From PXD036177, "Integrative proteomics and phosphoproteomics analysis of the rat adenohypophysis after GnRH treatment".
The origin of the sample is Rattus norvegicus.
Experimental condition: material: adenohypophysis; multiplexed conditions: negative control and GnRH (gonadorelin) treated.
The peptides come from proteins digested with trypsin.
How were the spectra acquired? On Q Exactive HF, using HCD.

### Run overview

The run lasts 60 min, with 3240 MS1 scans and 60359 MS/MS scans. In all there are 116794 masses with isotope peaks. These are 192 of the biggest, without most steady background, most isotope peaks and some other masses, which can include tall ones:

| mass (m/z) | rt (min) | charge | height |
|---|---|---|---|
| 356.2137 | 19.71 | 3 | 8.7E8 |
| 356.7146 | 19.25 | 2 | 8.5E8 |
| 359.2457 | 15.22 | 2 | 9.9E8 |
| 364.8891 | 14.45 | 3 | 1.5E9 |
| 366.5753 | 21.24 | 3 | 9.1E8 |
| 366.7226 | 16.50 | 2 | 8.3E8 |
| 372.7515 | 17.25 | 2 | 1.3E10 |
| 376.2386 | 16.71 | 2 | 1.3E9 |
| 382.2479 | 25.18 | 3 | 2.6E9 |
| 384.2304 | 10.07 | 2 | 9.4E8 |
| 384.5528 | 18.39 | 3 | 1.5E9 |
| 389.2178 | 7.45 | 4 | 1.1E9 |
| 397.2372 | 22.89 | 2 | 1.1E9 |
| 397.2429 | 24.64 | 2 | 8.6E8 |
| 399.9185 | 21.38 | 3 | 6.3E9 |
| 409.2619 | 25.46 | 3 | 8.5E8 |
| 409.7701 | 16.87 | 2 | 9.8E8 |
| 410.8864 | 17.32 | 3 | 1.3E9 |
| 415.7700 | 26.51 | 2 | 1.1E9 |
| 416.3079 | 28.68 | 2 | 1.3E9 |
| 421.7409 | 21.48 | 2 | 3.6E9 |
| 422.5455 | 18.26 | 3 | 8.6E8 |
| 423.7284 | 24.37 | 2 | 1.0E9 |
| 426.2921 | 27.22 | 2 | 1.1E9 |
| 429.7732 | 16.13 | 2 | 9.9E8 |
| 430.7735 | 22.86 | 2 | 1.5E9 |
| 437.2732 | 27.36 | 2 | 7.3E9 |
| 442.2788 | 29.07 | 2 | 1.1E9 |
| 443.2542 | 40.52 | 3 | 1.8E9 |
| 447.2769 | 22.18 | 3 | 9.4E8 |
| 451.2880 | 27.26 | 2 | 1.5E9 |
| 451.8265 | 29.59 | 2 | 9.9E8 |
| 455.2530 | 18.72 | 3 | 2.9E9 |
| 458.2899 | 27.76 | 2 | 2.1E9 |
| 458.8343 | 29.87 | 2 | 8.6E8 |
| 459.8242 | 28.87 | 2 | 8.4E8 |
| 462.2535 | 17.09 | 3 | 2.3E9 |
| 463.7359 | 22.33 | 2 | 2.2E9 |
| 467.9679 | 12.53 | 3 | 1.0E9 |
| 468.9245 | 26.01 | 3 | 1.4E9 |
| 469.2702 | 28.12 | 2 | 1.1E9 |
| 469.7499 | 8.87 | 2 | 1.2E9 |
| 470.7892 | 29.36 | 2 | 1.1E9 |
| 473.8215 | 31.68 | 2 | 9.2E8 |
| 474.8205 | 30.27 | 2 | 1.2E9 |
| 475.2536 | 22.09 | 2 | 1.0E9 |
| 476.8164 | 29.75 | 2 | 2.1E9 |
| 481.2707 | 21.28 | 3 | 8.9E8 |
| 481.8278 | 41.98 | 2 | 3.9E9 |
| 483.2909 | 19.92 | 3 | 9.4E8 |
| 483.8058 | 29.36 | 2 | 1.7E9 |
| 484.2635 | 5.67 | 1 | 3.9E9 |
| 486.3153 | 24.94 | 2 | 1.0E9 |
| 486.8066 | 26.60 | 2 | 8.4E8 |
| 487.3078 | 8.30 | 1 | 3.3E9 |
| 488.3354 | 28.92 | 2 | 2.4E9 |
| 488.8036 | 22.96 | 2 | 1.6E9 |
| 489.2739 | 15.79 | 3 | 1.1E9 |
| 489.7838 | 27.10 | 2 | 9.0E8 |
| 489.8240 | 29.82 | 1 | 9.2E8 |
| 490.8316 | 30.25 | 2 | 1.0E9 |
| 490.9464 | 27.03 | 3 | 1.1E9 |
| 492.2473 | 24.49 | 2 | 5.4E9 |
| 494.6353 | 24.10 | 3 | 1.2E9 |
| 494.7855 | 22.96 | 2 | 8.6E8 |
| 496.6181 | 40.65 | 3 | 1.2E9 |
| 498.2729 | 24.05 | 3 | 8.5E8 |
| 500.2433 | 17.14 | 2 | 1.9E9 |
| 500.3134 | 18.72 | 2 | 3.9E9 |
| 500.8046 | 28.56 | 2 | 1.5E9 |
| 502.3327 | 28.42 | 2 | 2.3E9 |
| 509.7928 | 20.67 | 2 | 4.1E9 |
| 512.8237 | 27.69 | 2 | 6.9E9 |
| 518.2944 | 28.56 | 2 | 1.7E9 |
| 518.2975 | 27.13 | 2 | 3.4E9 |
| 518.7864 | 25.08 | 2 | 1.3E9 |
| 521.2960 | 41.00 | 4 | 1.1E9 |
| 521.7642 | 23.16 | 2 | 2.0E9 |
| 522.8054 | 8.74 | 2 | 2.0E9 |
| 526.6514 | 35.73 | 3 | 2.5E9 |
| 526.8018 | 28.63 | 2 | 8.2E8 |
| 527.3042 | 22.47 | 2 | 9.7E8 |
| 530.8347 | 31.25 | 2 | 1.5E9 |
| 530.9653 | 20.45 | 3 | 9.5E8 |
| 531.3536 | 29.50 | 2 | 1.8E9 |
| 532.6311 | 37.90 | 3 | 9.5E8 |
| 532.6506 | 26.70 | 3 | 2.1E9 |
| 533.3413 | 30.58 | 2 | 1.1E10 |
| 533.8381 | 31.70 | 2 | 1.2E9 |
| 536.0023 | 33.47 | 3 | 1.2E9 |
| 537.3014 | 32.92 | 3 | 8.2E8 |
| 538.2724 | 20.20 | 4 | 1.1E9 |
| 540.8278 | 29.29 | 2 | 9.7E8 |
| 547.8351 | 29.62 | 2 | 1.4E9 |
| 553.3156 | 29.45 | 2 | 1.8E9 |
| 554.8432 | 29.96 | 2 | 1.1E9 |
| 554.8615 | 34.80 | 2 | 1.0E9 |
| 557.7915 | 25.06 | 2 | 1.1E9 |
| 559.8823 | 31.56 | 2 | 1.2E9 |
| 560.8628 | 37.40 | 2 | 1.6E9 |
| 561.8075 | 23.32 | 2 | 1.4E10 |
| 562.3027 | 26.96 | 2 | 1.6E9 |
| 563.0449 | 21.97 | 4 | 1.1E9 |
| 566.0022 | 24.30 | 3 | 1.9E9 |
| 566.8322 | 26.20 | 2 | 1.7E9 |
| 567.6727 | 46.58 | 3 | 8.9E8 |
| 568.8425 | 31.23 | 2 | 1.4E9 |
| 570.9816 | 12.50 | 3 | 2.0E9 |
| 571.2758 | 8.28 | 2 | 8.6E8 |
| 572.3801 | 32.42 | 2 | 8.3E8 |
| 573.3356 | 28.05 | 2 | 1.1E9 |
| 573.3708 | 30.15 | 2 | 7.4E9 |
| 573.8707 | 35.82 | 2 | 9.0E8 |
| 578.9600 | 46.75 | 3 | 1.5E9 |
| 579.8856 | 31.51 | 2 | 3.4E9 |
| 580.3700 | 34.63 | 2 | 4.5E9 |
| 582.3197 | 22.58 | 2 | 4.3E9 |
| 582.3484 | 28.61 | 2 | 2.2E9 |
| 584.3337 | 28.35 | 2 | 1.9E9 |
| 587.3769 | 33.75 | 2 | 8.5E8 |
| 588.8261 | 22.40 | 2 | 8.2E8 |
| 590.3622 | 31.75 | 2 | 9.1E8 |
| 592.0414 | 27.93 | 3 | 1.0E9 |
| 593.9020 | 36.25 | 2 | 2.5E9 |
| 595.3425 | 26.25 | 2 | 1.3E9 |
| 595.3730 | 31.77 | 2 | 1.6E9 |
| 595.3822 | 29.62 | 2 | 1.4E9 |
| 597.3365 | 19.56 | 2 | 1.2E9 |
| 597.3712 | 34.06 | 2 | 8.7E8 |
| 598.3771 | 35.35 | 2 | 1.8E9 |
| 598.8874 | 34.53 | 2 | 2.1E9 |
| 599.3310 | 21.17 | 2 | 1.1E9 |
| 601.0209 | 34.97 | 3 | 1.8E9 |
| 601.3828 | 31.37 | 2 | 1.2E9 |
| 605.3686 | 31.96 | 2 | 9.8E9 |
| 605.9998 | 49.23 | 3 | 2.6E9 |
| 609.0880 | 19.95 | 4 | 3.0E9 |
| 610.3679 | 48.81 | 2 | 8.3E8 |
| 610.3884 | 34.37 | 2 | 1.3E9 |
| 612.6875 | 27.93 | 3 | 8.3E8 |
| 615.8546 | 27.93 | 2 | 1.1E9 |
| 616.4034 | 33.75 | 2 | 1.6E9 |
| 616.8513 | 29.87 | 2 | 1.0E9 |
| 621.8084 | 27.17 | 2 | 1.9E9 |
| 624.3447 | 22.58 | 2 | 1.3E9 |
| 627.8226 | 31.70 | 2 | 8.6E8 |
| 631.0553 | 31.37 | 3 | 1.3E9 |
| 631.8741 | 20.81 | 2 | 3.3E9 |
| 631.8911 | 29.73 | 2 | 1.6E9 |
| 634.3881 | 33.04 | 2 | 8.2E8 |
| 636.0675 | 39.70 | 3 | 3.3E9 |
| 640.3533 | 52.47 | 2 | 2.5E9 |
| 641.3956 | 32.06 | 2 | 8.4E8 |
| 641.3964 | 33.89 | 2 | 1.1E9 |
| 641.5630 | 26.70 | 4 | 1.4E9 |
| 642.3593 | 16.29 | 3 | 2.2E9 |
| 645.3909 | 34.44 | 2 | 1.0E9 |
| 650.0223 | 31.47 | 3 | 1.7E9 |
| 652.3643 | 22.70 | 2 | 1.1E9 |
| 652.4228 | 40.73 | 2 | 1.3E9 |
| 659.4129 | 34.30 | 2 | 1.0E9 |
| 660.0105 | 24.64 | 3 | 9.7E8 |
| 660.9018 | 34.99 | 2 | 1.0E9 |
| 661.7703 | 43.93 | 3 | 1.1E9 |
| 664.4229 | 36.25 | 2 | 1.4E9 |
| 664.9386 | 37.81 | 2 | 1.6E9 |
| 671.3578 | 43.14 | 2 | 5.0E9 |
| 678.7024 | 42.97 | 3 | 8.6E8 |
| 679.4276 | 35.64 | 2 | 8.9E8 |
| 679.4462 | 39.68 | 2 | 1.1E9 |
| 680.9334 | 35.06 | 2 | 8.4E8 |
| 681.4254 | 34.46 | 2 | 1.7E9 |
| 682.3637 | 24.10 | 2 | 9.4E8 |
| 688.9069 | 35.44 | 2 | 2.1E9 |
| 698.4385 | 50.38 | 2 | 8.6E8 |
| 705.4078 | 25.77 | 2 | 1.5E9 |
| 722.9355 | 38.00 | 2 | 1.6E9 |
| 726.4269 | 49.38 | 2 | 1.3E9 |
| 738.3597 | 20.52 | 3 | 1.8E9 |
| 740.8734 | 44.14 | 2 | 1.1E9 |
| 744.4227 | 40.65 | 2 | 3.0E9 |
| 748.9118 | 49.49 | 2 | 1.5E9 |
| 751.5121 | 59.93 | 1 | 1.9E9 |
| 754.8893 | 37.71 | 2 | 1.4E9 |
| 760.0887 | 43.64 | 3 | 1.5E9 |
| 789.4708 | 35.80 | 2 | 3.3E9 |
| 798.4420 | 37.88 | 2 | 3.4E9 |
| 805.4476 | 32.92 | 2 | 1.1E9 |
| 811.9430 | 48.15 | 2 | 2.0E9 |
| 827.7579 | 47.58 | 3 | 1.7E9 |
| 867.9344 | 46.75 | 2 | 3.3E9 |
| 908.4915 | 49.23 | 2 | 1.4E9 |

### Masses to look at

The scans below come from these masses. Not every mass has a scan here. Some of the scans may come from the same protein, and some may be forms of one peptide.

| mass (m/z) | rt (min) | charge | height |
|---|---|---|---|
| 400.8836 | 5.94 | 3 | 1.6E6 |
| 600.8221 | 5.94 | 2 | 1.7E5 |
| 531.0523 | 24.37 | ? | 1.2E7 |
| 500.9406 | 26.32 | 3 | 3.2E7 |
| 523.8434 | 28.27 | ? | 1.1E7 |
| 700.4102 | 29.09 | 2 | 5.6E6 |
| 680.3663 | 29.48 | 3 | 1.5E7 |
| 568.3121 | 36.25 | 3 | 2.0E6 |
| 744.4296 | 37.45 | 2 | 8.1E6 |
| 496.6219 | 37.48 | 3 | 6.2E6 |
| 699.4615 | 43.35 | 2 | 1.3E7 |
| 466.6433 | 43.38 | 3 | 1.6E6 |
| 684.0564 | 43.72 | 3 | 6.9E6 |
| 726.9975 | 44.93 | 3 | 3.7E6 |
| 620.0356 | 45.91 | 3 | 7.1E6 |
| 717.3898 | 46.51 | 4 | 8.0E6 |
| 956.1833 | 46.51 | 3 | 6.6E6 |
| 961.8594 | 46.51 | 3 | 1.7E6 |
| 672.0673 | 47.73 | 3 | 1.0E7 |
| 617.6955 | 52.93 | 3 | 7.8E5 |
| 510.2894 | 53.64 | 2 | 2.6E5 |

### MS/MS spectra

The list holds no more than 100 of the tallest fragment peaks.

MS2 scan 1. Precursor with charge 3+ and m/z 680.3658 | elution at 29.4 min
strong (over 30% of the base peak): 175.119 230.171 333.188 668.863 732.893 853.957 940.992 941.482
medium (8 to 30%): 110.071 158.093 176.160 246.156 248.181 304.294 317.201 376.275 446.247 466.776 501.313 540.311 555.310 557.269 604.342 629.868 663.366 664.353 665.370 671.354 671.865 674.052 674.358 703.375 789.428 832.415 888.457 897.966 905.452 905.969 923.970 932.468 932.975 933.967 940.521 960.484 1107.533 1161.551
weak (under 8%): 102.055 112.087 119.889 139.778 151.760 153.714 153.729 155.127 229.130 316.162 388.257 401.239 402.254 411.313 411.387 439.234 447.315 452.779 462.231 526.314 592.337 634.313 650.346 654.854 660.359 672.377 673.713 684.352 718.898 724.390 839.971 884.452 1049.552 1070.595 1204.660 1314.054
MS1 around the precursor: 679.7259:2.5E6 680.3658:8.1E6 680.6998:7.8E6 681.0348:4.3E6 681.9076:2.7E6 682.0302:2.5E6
Best candidate: [TMT6plex]-SEK[TMT6plex]EFQEQLESAR, 0.99
Annotated peaks:
- 175.119: y1
- 246.156: y2
- 333.188: y3
- 462.231: y4
- 703.375: y6
- 832.415: y7
- 960.484: y8
- 1107.533: y9
- 317.201: b1
- 446.247: b2
- 402.254: b3++
- 466.776: b4++
- 540.311: b5++
- 604.342: b6++
- 668.863: b7++
- 732.893: b8++
- 789.428: b9++
- 853.957: b10++
- 932.975: b12++
- 158.093: y1-NH3
- 229.130: y2-NH3
- 316.162: y3-NH3
- 660.359: b7-NH3++
- 888.457: b11-H2O++
- 923.970: b12-H2O++
- 674.358: precursor-H2O+++
- 102.055: imm E
- 112.087: imm R-NH3
- 230.171: intact tag

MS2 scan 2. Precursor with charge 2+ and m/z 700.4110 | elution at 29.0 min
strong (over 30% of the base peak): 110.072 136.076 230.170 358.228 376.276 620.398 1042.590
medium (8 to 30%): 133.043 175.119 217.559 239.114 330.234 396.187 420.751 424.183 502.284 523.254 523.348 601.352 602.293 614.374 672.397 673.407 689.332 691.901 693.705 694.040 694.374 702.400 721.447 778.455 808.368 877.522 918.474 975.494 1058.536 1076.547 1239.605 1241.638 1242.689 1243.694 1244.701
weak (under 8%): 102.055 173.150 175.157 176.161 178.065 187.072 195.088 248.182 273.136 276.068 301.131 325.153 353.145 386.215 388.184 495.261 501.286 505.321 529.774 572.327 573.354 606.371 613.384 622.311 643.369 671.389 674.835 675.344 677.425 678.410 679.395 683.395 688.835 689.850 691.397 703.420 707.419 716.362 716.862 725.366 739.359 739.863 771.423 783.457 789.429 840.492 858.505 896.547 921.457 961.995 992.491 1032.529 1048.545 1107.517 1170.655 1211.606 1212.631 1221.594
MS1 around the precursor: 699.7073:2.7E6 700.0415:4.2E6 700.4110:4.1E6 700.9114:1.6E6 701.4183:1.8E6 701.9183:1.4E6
Best candidate: [TMT6plex]-QPQSLIVTER, 0.90
Annotated peaks:
- 175.119: y1
- 1042.590: y9
- 358.228: b1
- 783.457: b5
- 896.547: b6
- 388.184: y3-NH3
- 330.234: a1
- 691.901: precursor-NH3++
- 102.055: imm E
- 230.170: intact tag

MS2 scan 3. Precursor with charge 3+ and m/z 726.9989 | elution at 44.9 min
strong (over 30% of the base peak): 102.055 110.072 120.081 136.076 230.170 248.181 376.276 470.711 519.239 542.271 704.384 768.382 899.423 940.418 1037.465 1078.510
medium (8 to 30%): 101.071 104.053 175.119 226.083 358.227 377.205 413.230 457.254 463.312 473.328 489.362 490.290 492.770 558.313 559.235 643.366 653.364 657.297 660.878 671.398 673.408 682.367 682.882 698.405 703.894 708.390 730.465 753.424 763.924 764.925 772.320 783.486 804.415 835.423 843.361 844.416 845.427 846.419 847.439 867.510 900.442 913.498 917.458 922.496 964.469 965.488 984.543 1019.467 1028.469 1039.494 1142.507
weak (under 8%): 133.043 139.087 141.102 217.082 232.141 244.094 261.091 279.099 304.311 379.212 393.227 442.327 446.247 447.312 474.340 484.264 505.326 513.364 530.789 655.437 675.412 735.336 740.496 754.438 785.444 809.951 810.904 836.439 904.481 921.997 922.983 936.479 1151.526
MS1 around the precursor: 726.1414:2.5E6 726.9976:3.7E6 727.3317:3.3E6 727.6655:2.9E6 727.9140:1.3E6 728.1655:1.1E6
Best candidate: [TMT6plex]-M[Oxidation]LYDMENPPADDYFGR, 0.99
Annotated peaks:
- 175.119: y1
- 232.141: y2
- 379.212: y3
- 542.271: y4
- 657.297: y5
- 772.320: y6
- 843.361: y7
- 940.418: y8
- 470.711: y8++
- 1037.465: y9
- 519.239: y9++
- 1151.526: y10
- 377.205: b1
- 490.290: b2
- 653.364: b3
- 768.382: b4
- 899.423: b5
- 1028.469: b6
- 1142.507: b7
- 1019.467: y9-H2O
- 704.384: b4-CH4SO
- 835.423: b5-CH4SO
- 964.469: b6-CH4SO
- 1078.510: b7-CH4SO
- 226.083: internal-EN-H2O
- 244.094: internal-EN
- 261.091: internal-ME
- 279.099: internal-YD
- 102.055: imm E
- 104.053: imm M
- 120.081: imm F
- 136.076: imm Y
- 230.170: intact tag

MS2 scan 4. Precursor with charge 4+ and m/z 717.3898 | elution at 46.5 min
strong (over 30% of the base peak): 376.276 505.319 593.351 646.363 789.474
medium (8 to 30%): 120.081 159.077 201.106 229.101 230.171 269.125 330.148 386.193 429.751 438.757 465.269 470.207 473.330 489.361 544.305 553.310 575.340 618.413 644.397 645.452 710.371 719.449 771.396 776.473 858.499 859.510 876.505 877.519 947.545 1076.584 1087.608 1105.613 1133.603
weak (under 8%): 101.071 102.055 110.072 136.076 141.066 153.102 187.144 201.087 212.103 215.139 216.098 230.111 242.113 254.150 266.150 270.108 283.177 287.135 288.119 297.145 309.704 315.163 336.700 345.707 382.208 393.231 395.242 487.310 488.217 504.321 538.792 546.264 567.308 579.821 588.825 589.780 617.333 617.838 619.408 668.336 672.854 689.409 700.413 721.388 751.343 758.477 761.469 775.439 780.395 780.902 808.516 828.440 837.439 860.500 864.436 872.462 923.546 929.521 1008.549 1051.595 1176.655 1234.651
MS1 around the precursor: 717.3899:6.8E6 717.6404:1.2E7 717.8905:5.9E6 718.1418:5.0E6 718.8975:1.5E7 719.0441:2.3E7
Best candidate: [TMT6plex]-YLSPVSAEGTQGGTIAPMTGTIEK[TMT6plex], 0.99
Annotated peaks:
- 376.276: y1
- 505.319: y2
- 309.704: y3++
- 719.449: y4
- 776.473: y5
- 877.519: y6
- 1008.549: y7
- 1105.613: y8
- 553.310: y8++
- 1176.655: y9
- 588.825: y9++
- 393.231: b1
- 593.351: b3
- 789.474: b5
- 876.505: b6
- 947.545: b7
- 1076.584: b8
- 1133.603: b9
- 1234.651: b10
- 487.310: y2-H2O
- 859.510: y6-H2O
- 860.500: y6-NH3
- 1087.608: y8-H2O
- 544.305: y8-H2O++
- 579.821: y9-H2O++
- 575.340: b3-H2O
- 858.499: b6-H2O
- 929.521: b7-H2O
- 141.066: internal-SA-H2O
- 159.077: internal-SA
- 187.144: internal-TI-CO
- 201.087: internal-AE
- 201.106: internal-PM-CO
- 212.103: internal-TQ-H2O
- 215.139: internal-TI
- 216.098: internal-GGT
- 229.101: internal-PM
- 230.111: internal-TQ
- 269.125: internal-GTQ-H2O
- 270.108: internal-SAE-H2O
- 287.135: internal-GTQ
- 288.119: internal-SAE
- 330.148: internal-PMT
- 488.217: internal-PMTGT
- 101.071: imm Q
- 102.055: imm E
- 136.076: imm Y
- 230.171: intact tag

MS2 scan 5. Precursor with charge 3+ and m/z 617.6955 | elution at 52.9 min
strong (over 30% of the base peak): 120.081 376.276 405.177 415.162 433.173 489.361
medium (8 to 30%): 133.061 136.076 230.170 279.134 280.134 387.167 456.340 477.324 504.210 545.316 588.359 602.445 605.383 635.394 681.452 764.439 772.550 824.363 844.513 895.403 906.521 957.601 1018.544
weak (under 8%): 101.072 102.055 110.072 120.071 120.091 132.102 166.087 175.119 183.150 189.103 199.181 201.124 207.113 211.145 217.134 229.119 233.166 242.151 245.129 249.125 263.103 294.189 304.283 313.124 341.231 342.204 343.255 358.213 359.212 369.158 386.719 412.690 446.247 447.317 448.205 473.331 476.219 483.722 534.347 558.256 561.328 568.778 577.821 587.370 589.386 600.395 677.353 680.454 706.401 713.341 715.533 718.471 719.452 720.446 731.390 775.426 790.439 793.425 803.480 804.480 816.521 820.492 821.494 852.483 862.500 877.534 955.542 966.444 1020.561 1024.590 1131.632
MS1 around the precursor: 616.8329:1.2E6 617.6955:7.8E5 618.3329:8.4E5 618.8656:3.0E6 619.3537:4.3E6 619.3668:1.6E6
Best candidate: [TMT6plex]-ESVC[Trioxidation]QAALGLILK[TMT6plex], 0.90
Annotated peaks:
- 376.276: y1
- 489.361: y2
- 602.445: y3
- 715.533: y4
- 772.550: y5
- 359.212: b1
- 446.247: b2
- 545.316: b3
- 824.363: b5
- 895.403: b6
- 966.444: b7
- 101.072: imm Q
- 102.055: imm E
- 230.170: intact tag

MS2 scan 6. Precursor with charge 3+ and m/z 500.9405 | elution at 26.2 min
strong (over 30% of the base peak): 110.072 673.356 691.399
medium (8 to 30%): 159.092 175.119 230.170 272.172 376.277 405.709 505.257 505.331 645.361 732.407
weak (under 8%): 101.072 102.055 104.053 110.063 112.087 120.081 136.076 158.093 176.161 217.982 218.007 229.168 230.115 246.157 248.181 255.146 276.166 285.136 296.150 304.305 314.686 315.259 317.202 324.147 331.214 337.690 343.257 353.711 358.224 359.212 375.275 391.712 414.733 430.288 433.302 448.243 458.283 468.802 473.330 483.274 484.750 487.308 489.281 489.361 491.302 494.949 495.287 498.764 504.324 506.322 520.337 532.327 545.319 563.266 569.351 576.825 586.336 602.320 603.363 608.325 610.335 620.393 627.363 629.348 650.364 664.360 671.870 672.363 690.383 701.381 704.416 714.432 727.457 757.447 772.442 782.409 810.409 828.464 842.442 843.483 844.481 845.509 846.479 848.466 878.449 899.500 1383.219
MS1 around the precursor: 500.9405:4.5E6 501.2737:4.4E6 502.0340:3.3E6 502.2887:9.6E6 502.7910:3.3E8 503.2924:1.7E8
Best candidate: [TMT6plex]-SMGPAHWEK[TMT6plex], 0.99
Annotated peaks:
- 376.277: y1
- 691.399: y3
- 828.464: y4
- 414.733: y4++
- 899.500: y5
- 317.202: b1
- 448.243: b2
- 505.257: b3
- 602.320: b4
- 673.356: b5
- 810.409: b6
- 405.709: b6++
- 563.266: b8++
- 487.308: y2-H2O
- 337.690: y3-NH3++
- 645.361: a5
- 296.150: internal-HW-CO
- 324.147: internal-HW
- 102.055: imm E
- 104.053: imm M
- 110.072: imm H
- 159.092: imm W
- 230.170: intact tag

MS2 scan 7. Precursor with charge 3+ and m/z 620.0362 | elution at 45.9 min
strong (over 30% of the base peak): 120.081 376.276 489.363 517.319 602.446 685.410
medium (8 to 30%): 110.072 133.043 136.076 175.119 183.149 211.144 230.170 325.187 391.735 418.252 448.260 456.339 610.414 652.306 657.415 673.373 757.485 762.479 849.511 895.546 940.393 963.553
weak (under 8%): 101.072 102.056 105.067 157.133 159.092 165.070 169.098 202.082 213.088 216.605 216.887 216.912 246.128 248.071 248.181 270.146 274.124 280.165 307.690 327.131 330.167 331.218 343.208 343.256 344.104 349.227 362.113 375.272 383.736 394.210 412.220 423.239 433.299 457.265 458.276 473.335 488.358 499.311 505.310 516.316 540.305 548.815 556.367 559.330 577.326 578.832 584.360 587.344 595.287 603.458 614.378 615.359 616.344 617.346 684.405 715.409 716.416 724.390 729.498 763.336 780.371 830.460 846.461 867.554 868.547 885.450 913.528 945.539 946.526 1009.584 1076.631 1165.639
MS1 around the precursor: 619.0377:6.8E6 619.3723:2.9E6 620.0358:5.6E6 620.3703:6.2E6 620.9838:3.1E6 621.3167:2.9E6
Best candidate: [TMT6plex]-TSVPAPLNSC[Carbamidomethyl]LLK[TMT6plex], 0.99
Annotated peaks:
- 376.276: y1
- 489.363: y2
- 602.446: y3
- 762.479: y4
- 849.511: y5
- 963.553: y6
- 1076.631: y7
- 587.344: y8++
- 331.218: b1
- 418.252: b2
- 517.319: b3
- 614.378: b4
- 685.410: b5
- 895.546: b7
- 1009.584: b8
- 945.539: y6-H2O
- 946.526: y6-NH3
- 578.832: y8-NH3++
- 499.311: b3-H2O
- 657.415: a5
- 867.554: a7
- 169.098: internal-PA
- 183.149: internal-PL-CO
- 202.082: internal-NS
- 211.144: internal-PL
- 246.128: internal-C[Carbamidomethyl]L-CO
- 248.071: internal-SC[Carbamidomethyl]
- 274.124: internal-C[Carbamidomethyl]L
- 325.187: internal-PLN
- 344.104: internal-NSC[Carbamidomethyl]-H2O
- 362.113: internal-NSC[Carbamidomethyl]
- 412.220: internal-PLNS
- 133.043: imm C(cam)
- 230.170: intact tag

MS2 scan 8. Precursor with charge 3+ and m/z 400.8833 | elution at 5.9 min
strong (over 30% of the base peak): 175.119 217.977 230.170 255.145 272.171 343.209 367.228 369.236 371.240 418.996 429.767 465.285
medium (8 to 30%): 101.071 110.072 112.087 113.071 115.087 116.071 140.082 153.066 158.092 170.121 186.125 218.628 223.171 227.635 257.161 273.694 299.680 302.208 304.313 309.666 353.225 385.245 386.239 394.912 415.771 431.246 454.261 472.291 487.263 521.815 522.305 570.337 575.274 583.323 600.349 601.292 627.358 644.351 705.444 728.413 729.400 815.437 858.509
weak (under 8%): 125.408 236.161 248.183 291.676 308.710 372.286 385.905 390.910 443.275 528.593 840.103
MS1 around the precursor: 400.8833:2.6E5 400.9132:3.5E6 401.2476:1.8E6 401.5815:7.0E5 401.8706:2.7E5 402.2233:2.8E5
Best candidate: [TMT6plex]-HSM[Oxidation]QTPVR, 0.98
Annotated peaks:
- 175.119: y1
- 371.240: y3
- 186.125: y3++
- 472.291: y4
- 600.349: y5
- 367.228: b1
- 454.261: b2
- 227.635: b2++
- 601.292: b3
- 158.092: y1-NH3
- 257.161: y2-NH3
- 583.323: y5-NH3
- 291.676: y5-H2O++
- 218.628: b2-H2O++
- 101.071: imm Q
- 110.072: imm H
- 112.087: imm R-NH3
- 230.170: intact tag

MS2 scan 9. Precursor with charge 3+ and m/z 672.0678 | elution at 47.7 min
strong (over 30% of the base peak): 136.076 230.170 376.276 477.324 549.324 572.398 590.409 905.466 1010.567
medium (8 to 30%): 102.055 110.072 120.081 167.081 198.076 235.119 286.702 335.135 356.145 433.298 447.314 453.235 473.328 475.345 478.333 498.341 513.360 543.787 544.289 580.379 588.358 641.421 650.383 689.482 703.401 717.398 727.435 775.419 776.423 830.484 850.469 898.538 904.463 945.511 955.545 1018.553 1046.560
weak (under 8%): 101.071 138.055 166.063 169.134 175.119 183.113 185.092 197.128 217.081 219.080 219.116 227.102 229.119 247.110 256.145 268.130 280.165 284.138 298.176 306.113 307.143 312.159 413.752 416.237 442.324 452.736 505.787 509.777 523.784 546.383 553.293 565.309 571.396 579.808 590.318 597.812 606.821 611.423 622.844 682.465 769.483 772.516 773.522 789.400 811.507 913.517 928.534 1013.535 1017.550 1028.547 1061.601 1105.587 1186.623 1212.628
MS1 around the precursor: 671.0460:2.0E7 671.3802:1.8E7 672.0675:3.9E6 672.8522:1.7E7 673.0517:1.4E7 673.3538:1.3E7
Best candidate: [TMT6plex]-STGLELDTPSLVPVK[TMT6plex], 0.99
Annotated peaks:
- 376.276: y1
- 475.345: y2
- 572.398: y3
- 286.702: y3++
- 588.358: b4
- 717.398: b5
- 830.484: b6
- 945.511: b7
- 1046.560: b8
- 1028.547: b8-H2O
- 1212.628: b10-H2O
- 280.165: internal-PSL-H2O
- 298.176: internal-PSL
- 102.055: imm E
- 230.170: intact tag
Likely interfering peptide: [TMT6plex]-VLAQQGEYSEAIPILR/3 at m/z 672.72, with y1 175.119, b2 442.324, y4 498.341, b3 513.360, y5 611.423, b4 641.421, y6 682.465, b5 769.483, y7 811.507, y8 898.538, b7 955.545, y9 1061.601

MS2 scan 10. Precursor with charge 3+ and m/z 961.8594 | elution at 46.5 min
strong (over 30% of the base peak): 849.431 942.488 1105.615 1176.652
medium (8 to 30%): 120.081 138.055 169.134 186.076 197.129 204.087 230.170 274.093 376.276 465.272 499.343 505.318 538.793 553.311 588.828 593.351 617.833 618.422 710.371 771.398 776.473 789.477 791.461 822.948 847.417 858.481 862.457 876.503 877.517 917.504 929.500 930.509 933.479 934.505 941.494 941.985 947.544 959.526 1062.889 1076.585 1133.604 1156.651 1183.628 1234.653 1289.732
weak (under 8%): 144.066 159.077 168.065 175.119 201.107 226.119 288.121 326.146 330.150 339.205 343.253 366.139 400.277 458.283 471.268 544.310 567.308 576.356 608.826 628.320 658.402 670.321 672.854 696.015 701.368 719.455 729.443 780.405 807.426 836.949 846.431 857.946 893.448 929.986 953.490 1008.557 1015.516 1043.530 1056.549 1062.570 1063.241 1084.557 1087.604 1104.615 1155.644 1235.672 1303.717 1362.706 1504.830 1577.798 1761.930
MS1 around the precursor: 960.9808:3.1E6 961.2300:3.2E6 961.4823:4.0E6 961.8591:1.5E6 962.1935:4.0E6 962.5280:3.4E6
Best candidate: [TMT6plex]-YLSPVSAEGTQGGTIAPM[Oxidation]TGTIEK[TMT6plex] isolated at M+1, 0.45; else [TMT6plex]-YLSPVSAEGTQGGTIAP[Oxidation]MTGTIEK[TMT6plex] isolated at M+1, 0.40
The fragments leave the site open.
Annotated peaks under the best match:
- 376.276: y1
- 505.318: y2
- 719.455: y4
- 776.473: y5
- 877.517: y6
- 593.351: b3
- 789.477: b5
- 876.503: b6
- 947.544: b7
- 1076.585: b8
- 1133.604: b9
- 1234.653: b10
- 1362.706: b11
- 1577.798: b14
- 1761.930: b16
- 1105.615: a9
- 288.121: internal-SAE
- 230.170: intact tag

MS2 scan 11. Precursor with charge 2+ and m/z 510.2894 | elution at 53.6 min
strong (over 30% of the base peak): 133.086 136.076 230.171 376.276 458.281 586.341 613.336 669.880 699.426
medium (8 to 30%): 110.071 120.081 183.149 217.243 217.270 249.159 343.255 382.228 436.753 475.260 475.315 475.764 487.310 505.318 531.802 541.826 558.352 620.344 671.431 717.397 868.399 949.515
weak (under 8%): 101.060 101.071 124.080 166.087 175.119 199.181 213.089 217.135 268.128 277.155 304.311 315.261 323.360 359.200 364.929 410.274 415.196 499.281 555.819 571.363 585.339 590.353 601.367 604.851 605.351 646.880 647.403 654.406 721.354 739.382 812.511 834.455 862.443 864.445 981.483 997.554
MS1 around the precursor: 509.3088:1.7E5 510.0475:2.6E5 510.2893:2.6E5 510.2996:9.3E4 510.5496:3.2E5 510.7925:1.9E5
Best candidate: unassigned

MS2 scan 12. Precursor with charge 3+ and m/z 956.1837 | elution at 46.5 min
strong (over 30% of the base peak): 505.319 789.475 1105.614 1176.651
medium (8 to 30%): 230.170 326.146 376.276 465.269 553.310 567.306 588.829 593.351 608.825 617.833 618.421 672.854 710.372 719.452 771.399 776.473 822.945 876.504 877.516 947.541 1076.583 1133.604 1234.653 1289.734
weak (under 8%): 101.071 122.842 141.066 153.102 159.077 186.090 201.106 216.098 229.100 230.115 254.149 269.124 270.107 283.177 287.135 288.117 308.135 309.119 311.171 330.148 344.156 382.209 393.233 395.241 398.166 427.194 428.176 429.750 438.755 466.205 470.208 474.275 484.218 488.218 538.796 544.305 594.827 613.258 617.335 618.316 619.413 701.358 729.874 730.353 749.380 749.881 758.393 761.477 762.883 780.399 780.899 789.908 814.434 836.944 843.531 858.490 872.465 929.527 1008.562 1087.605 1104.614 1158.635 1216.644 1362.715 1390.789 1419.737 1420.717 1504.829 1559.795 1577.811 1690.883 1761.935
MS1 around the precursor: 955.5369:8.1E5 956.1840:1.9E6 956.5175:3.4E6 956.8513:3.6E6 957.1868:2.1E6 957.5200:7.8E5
The same neutral mass as scan 4, at another charge and at about the same time. Shared peaks include scan 4's y4, y5, y6, y7, y8, y8++, y9 and y9++.
Best candidate: [TMT6plex]-YLSPVSAEGTQGGTIAPMTGTIEK[TMT6plex], 0.99
Annotated peaks:
- 376.276: y1
- 505.319: y2
- 719.452: y4
- 776.473: y5
- 877.516: y6
- 1008.562: y7
- 1105.614: y8
- 553.310: y8++
- 1176.651: y9
- 588.829: y9++
- 1289.734: y10
- 1390.789: y11
- 1504.829: y13
- 393.233: b1
- 593.351: b3
- 789.475: b5
- 876.504: b6
- 947.541: b7
- 1076.583: b8
- 1133.604: b9
- 1234.653: b10
- 1362.715: b11
- 1419.737: b12
- 1577.811: b14
- 1690.883: b15
- 1761.935: b16
- 1087.605: y8-H2O
- 544.305: y8-H2O++
- 1158.635: y9-H2O
- 858.490: b6-H2O
- 929.527: b7-H2O
- 1216.644: b10-H2O
- 1559.795: b14-H2O
- 761.477: a5
- 141.066: internal-SA-H2O
- 159.077: internal-SA
- 201.106: internal-PM-CO
- 216.098: internal-GGT
- 229.100: internal-PM
- 230.115: internal-TQ
- 269.124: internal-GTQ-H2O
- 270.107: internal-SAE-H2O
- 287.135: internal-GTQ
- 288.117: internal-SAE
- 330.148: internal-PMT
- 344.156: internal-GTQG
- 488.218: internal-PMTGT
- 101.071: imm Q
- 230.170: intact tag

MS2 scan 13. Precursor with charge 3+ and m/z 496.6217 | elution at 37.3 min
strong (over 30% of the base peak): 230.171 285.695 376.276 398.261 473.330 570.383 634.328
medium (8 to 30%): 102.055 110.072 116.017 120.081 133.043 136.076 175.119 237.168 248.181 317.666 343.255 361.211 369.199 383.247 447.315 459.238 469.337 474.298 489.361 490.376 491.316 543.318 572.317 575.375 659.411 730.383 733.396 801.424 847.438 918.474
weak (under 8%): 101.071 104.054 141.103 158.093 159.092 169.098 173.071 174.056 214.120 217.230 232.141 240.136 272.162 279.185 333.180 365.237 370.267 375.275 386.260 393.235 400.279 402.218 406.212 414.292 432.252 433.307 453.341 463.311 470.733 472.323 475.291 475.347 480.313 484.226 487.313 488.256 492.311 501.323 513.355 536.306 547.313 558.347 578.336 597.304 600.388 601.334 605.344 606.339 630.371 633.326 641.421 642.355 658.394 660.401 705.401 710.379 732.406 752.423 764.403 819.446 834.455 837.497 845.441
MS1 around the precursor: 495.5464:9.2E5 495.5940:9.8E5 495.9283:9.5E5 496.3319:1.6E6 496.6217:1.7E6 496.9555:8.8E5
Best candidate: [TMT6plex]-MLC[Carbamidomethyl]VNAPPK[TMT6plex], 0.99
Annotated peaks:
- 376.276: y1
- 473.330: y2
- 237.168: y2++
- 570.383: y3
- 285.695: y3++
- 641.421: y4
- 361.211: b1
- 474.298: b2
- 634.328: b3
- 733.396: b4
- 847.438: b5
- 918.474: b6
- 705.401: a4
- 819.446: a5
- 104.054: imm M
- 133.043: imm C(cam)
- 230.171: intact tag

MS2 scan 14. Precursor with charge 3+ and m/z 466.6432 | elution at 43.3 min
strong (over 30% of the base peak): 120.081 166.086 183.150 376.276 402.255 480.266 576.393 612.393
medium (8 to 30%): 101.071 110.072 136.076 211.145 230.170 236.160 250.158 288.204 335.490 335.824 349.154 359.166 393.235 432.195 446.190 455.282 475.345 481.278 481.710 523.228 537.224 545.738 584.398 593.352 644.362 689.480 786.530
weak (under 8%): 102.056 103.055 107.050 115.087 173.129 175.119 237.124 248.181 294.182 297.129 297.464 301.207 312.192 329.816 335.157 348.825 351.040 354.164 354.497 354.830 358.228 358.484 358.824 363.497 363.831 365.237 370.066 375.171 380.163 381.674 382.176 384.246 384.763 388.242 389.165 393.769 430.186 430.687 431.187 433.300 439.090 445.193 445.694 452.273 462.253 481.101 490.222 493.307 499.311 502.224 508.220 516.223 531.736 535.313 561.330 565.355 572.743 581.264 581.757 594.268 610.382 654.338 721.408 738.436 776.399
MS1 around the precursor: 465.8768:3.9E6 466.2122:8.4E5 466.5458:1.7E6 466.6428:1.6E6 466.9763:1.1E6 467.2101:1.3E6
Best candidate: [TMT6plex]-ATPIPITVK[TMT6plex], 0.99
Annotated peaks:
- 376.276: y1
- 475.345: y2
- 576.393: y3
- 689.480: y4
- 786.530: y5
- 393.769: y5++
- 301.207: b1
- 402.255: b2
- 499.311: b3
- 612.393: b4
- 384.763: y5-H2O++
- 384.246: b2-H2O
- 584.398: a4
- 294.182: internal-TPI-H2O
- 312.192: internal-TPI
- 230.170: intact tag

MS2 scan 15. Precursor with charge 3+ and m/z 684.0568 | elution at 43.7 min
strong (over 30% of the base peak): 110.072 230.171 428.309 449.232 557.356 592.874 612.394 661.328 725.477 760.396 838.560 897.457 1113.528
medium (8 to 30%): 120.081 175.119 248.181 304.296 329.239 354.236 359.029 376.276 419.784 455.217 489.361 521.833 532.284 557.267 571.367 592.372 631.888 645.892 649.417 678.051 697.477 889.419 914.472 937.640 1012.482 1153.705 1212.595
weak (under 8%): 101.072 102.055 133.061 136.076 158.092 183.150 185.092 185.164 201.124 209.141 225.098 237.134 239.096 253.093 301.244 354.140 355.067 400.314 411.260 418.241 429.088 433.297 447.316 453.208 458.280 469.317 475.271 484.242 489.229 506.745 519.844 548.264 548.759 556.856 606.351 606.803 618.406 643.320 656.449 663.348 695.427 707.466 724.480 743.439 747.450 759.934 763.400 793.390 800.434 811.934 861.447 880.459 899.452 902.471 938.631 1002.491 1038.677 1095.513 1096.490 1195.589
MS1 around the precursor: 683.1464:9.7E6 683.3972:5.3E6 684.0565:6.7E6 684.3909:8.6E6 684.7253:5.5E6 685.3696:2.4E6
Best candidate: [TMT6plex]-VVPSLLVTDHVENSGVR, 0.99
Annotated peaks:
- 175.119: y1
- 418.241: y4
- 532.284: y5
- 661.328: y6
- 760.396: y7
- 897.457: y8
- 449.232: y8++
- 1012.482: y9
- 506.745: y9++
- 1113.528: y10
- 557.267: y10++
- 1212.595: y11
- 606.803: y11++
- 663.348: y12++
- 763.400: y14++
- 811.934: y15++
- 329.239: b1
- 428.309: b2
- 612.394: b4
- 725.477: b5
- 838.560: b6
- 937.640: b7
- 1038.677: b8
- 1153.705: b9
- 645.892: b10++
- 695.427: b11++
- 759.934: b12++
- 158.092: y1-NH3
- 643.320: y6-H2O
- 1095.513: y10-H2O
- 548.264: y10-H2O++
- 548.759: y10-NH3++
- 707.466: b5-H2O
- 301.244: a1
- 400.314: a2
- 678.051: precursor-H2O+++
- 185.092: internal-PS
- 201.124: internal-SL
- 209.141: internal-HV-CO
- 225.098: internal-DH-CO
- 237.134: internal-HV
- 253.093: internal-DH
- 354.140: internal-TDH
- 411.260: internal-PSLL
- 453.208: internal-VTDH
- 102.055: imm E
- 110.072: imm H
- 230.171: intact tag

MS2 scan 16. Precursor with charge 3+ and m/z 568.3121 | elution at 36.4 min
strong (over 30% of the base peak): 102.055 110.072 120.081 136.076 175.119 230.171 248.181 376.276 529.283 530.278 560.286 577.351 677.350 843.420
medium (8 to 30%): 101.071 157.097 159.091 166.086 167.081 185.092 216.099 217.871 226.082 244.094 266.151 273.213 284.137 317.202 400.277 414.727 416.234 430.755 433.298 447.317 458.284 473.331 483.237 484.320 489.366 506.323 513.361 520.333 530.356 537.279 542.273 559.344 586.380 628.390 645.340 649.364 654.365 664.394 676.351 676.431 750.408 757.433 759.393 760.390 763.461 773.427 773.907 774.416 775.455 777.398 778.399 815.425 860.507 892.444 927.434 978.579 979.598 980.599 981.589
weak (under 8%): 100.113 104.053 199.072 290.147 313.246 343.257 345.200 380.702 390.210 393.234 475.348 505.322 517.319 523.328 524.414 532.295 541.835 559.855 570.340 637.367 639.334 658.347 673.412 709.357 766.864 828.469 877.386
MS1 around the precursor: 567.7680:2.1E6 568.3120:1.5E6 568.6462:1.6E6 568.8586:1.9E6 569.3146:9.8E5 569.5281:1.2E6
Best candidate: [TMT6plex]-ADGSPWPSVGSGK[TMT6plex], 0.99
Annotated peaks:
- 376.276: y1
- 433.298: y2
- 520.333: y3
- 577.351: y4
- 763.461: y6
- 860.507: y7
- 430.755: y7++
- 416.234: b2
- 560.286: b4
- 843.420: b6
- 559.344: y4-H2O
- 542.273: b4-H2O
- 639.334: b5-H2O
- 273.213: a1
- 532.295: a4
- 815.425: a6
- 159.091: imm W
- 230.171: intact tag

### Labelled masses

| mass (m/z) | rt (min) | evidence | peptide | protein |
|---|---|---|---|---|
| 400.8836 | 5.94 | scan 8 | [TMT6plex]-HSM[Oxidation]QTPVR | Gtf3c4 |
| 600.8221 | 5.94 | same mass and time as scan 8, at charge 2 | [TMT6plex]-HSM[Oxidation]QTPVR | Gtf3c4 |
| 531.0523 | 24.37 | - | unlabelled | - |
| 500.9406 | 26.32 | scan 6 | [TMT6plex]-SMGPAHWEK[TMT6plex] | Fam98a |
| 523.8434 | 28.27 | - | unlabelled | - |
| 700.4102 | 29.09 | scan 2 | [TMT6plex]-QPQSLIVTER | Dsg2 |
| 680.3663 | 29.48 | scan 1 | [TMT6plex]-SEK[TMT6plex]EFQEQLESAR | Mccc1 |
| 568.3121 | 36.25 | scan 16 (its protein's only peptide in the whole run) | [TMT6plex]-ADGSPWPSVGSGK[TMT6plex] | Dpyd (rests on one peptide) |
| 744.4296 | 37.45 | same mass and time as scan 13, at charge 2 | [TMT6plex]-MLC[Carbamidomethyl]VNAPPK[TMT6plex] | Fam98a |
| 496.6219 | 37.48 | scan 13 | [TMT6plex]-MLC[Carbamidomethyl]VNAPPK[TMT6plex] | Fam98a |
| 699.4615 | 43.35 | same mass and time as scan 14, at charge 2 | [TMT6plex]-ATPIPITVK[TMT6plex] | Dsg2 |
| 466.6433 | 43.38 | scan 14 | [TMT6plex]-ATPIPITVK[TMT6plex] | Dsg2 |
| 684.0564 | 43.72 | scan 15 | [TMT6plex]-VVPSLLVTDHVENSGVR | Dsg2 |
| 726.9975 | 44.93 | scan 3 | [TMT6plex]-M[Oxidation]LYDMENPPADDYFGR | Lpp |
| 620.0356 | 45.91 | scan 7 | [TMT6plex]-TSVPAPLNSC[Carbamidomethyl]LLK[TMT6plex] | Gtf3c4 |
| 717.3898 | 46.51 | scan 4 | [TMT6plex]-YLSPVSAEGTQGGTIAPMTGTIEK[TMT6plex] | Mccc1 |
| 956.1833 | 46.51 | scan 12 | [TMT6plex]-YLSPVSAEGTQGGTIAPMTGTIEK[TMT6plex] | Mccc1 |
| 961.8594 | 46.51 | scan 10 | [TMT6plex]-YLSPVSAEGTQGGTIAPM[Oxidation]TGTIEK[TMT6plex] isolated at M+1 (site uncertain) | Mccc1 |
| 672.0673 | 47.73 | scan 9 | [TMT6plex]-STGLELDTPSLVPVK[TMT6plex] | Ppp1r10 |
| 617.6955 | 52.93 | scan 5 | [TMT6plex]-ESVC[Trioxidation]QAALGLILK[TMT6plex] | Mccc1 |
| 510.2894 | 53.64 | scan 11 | unlabelled | - |

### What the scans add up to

- Scans 1, 4, 5, 10 and 12: 3 peptides of Methylcrotonoyl-CoA carboxylase subunit alpha, mitochondrial (Mccc1, Q5I0C3). These scans cover residues 216-228, 502-514 and 632-655 of its 715 residues.
- Scans 2, 14 and 15: 3 peptides of Desmoglein 2 (Dsg2, A0A8I6AG90). These scans cover residues 376-384, 676-692 and 969-978 of its 1131 residues.
- Scans 6 and 13: 2 peptides of Protein FAM98A (Fam98a, Q5FWT1). These scans cover residues 124-132 and 195-203 of its 515 residues.
- Scans 7 and 8: 2 peptides of General transcription factor IIIC subunit 4 (Gtf3c4, A0A8I6AGY8). These scans cover residues 103-115 and 239-246 of its 818 residues.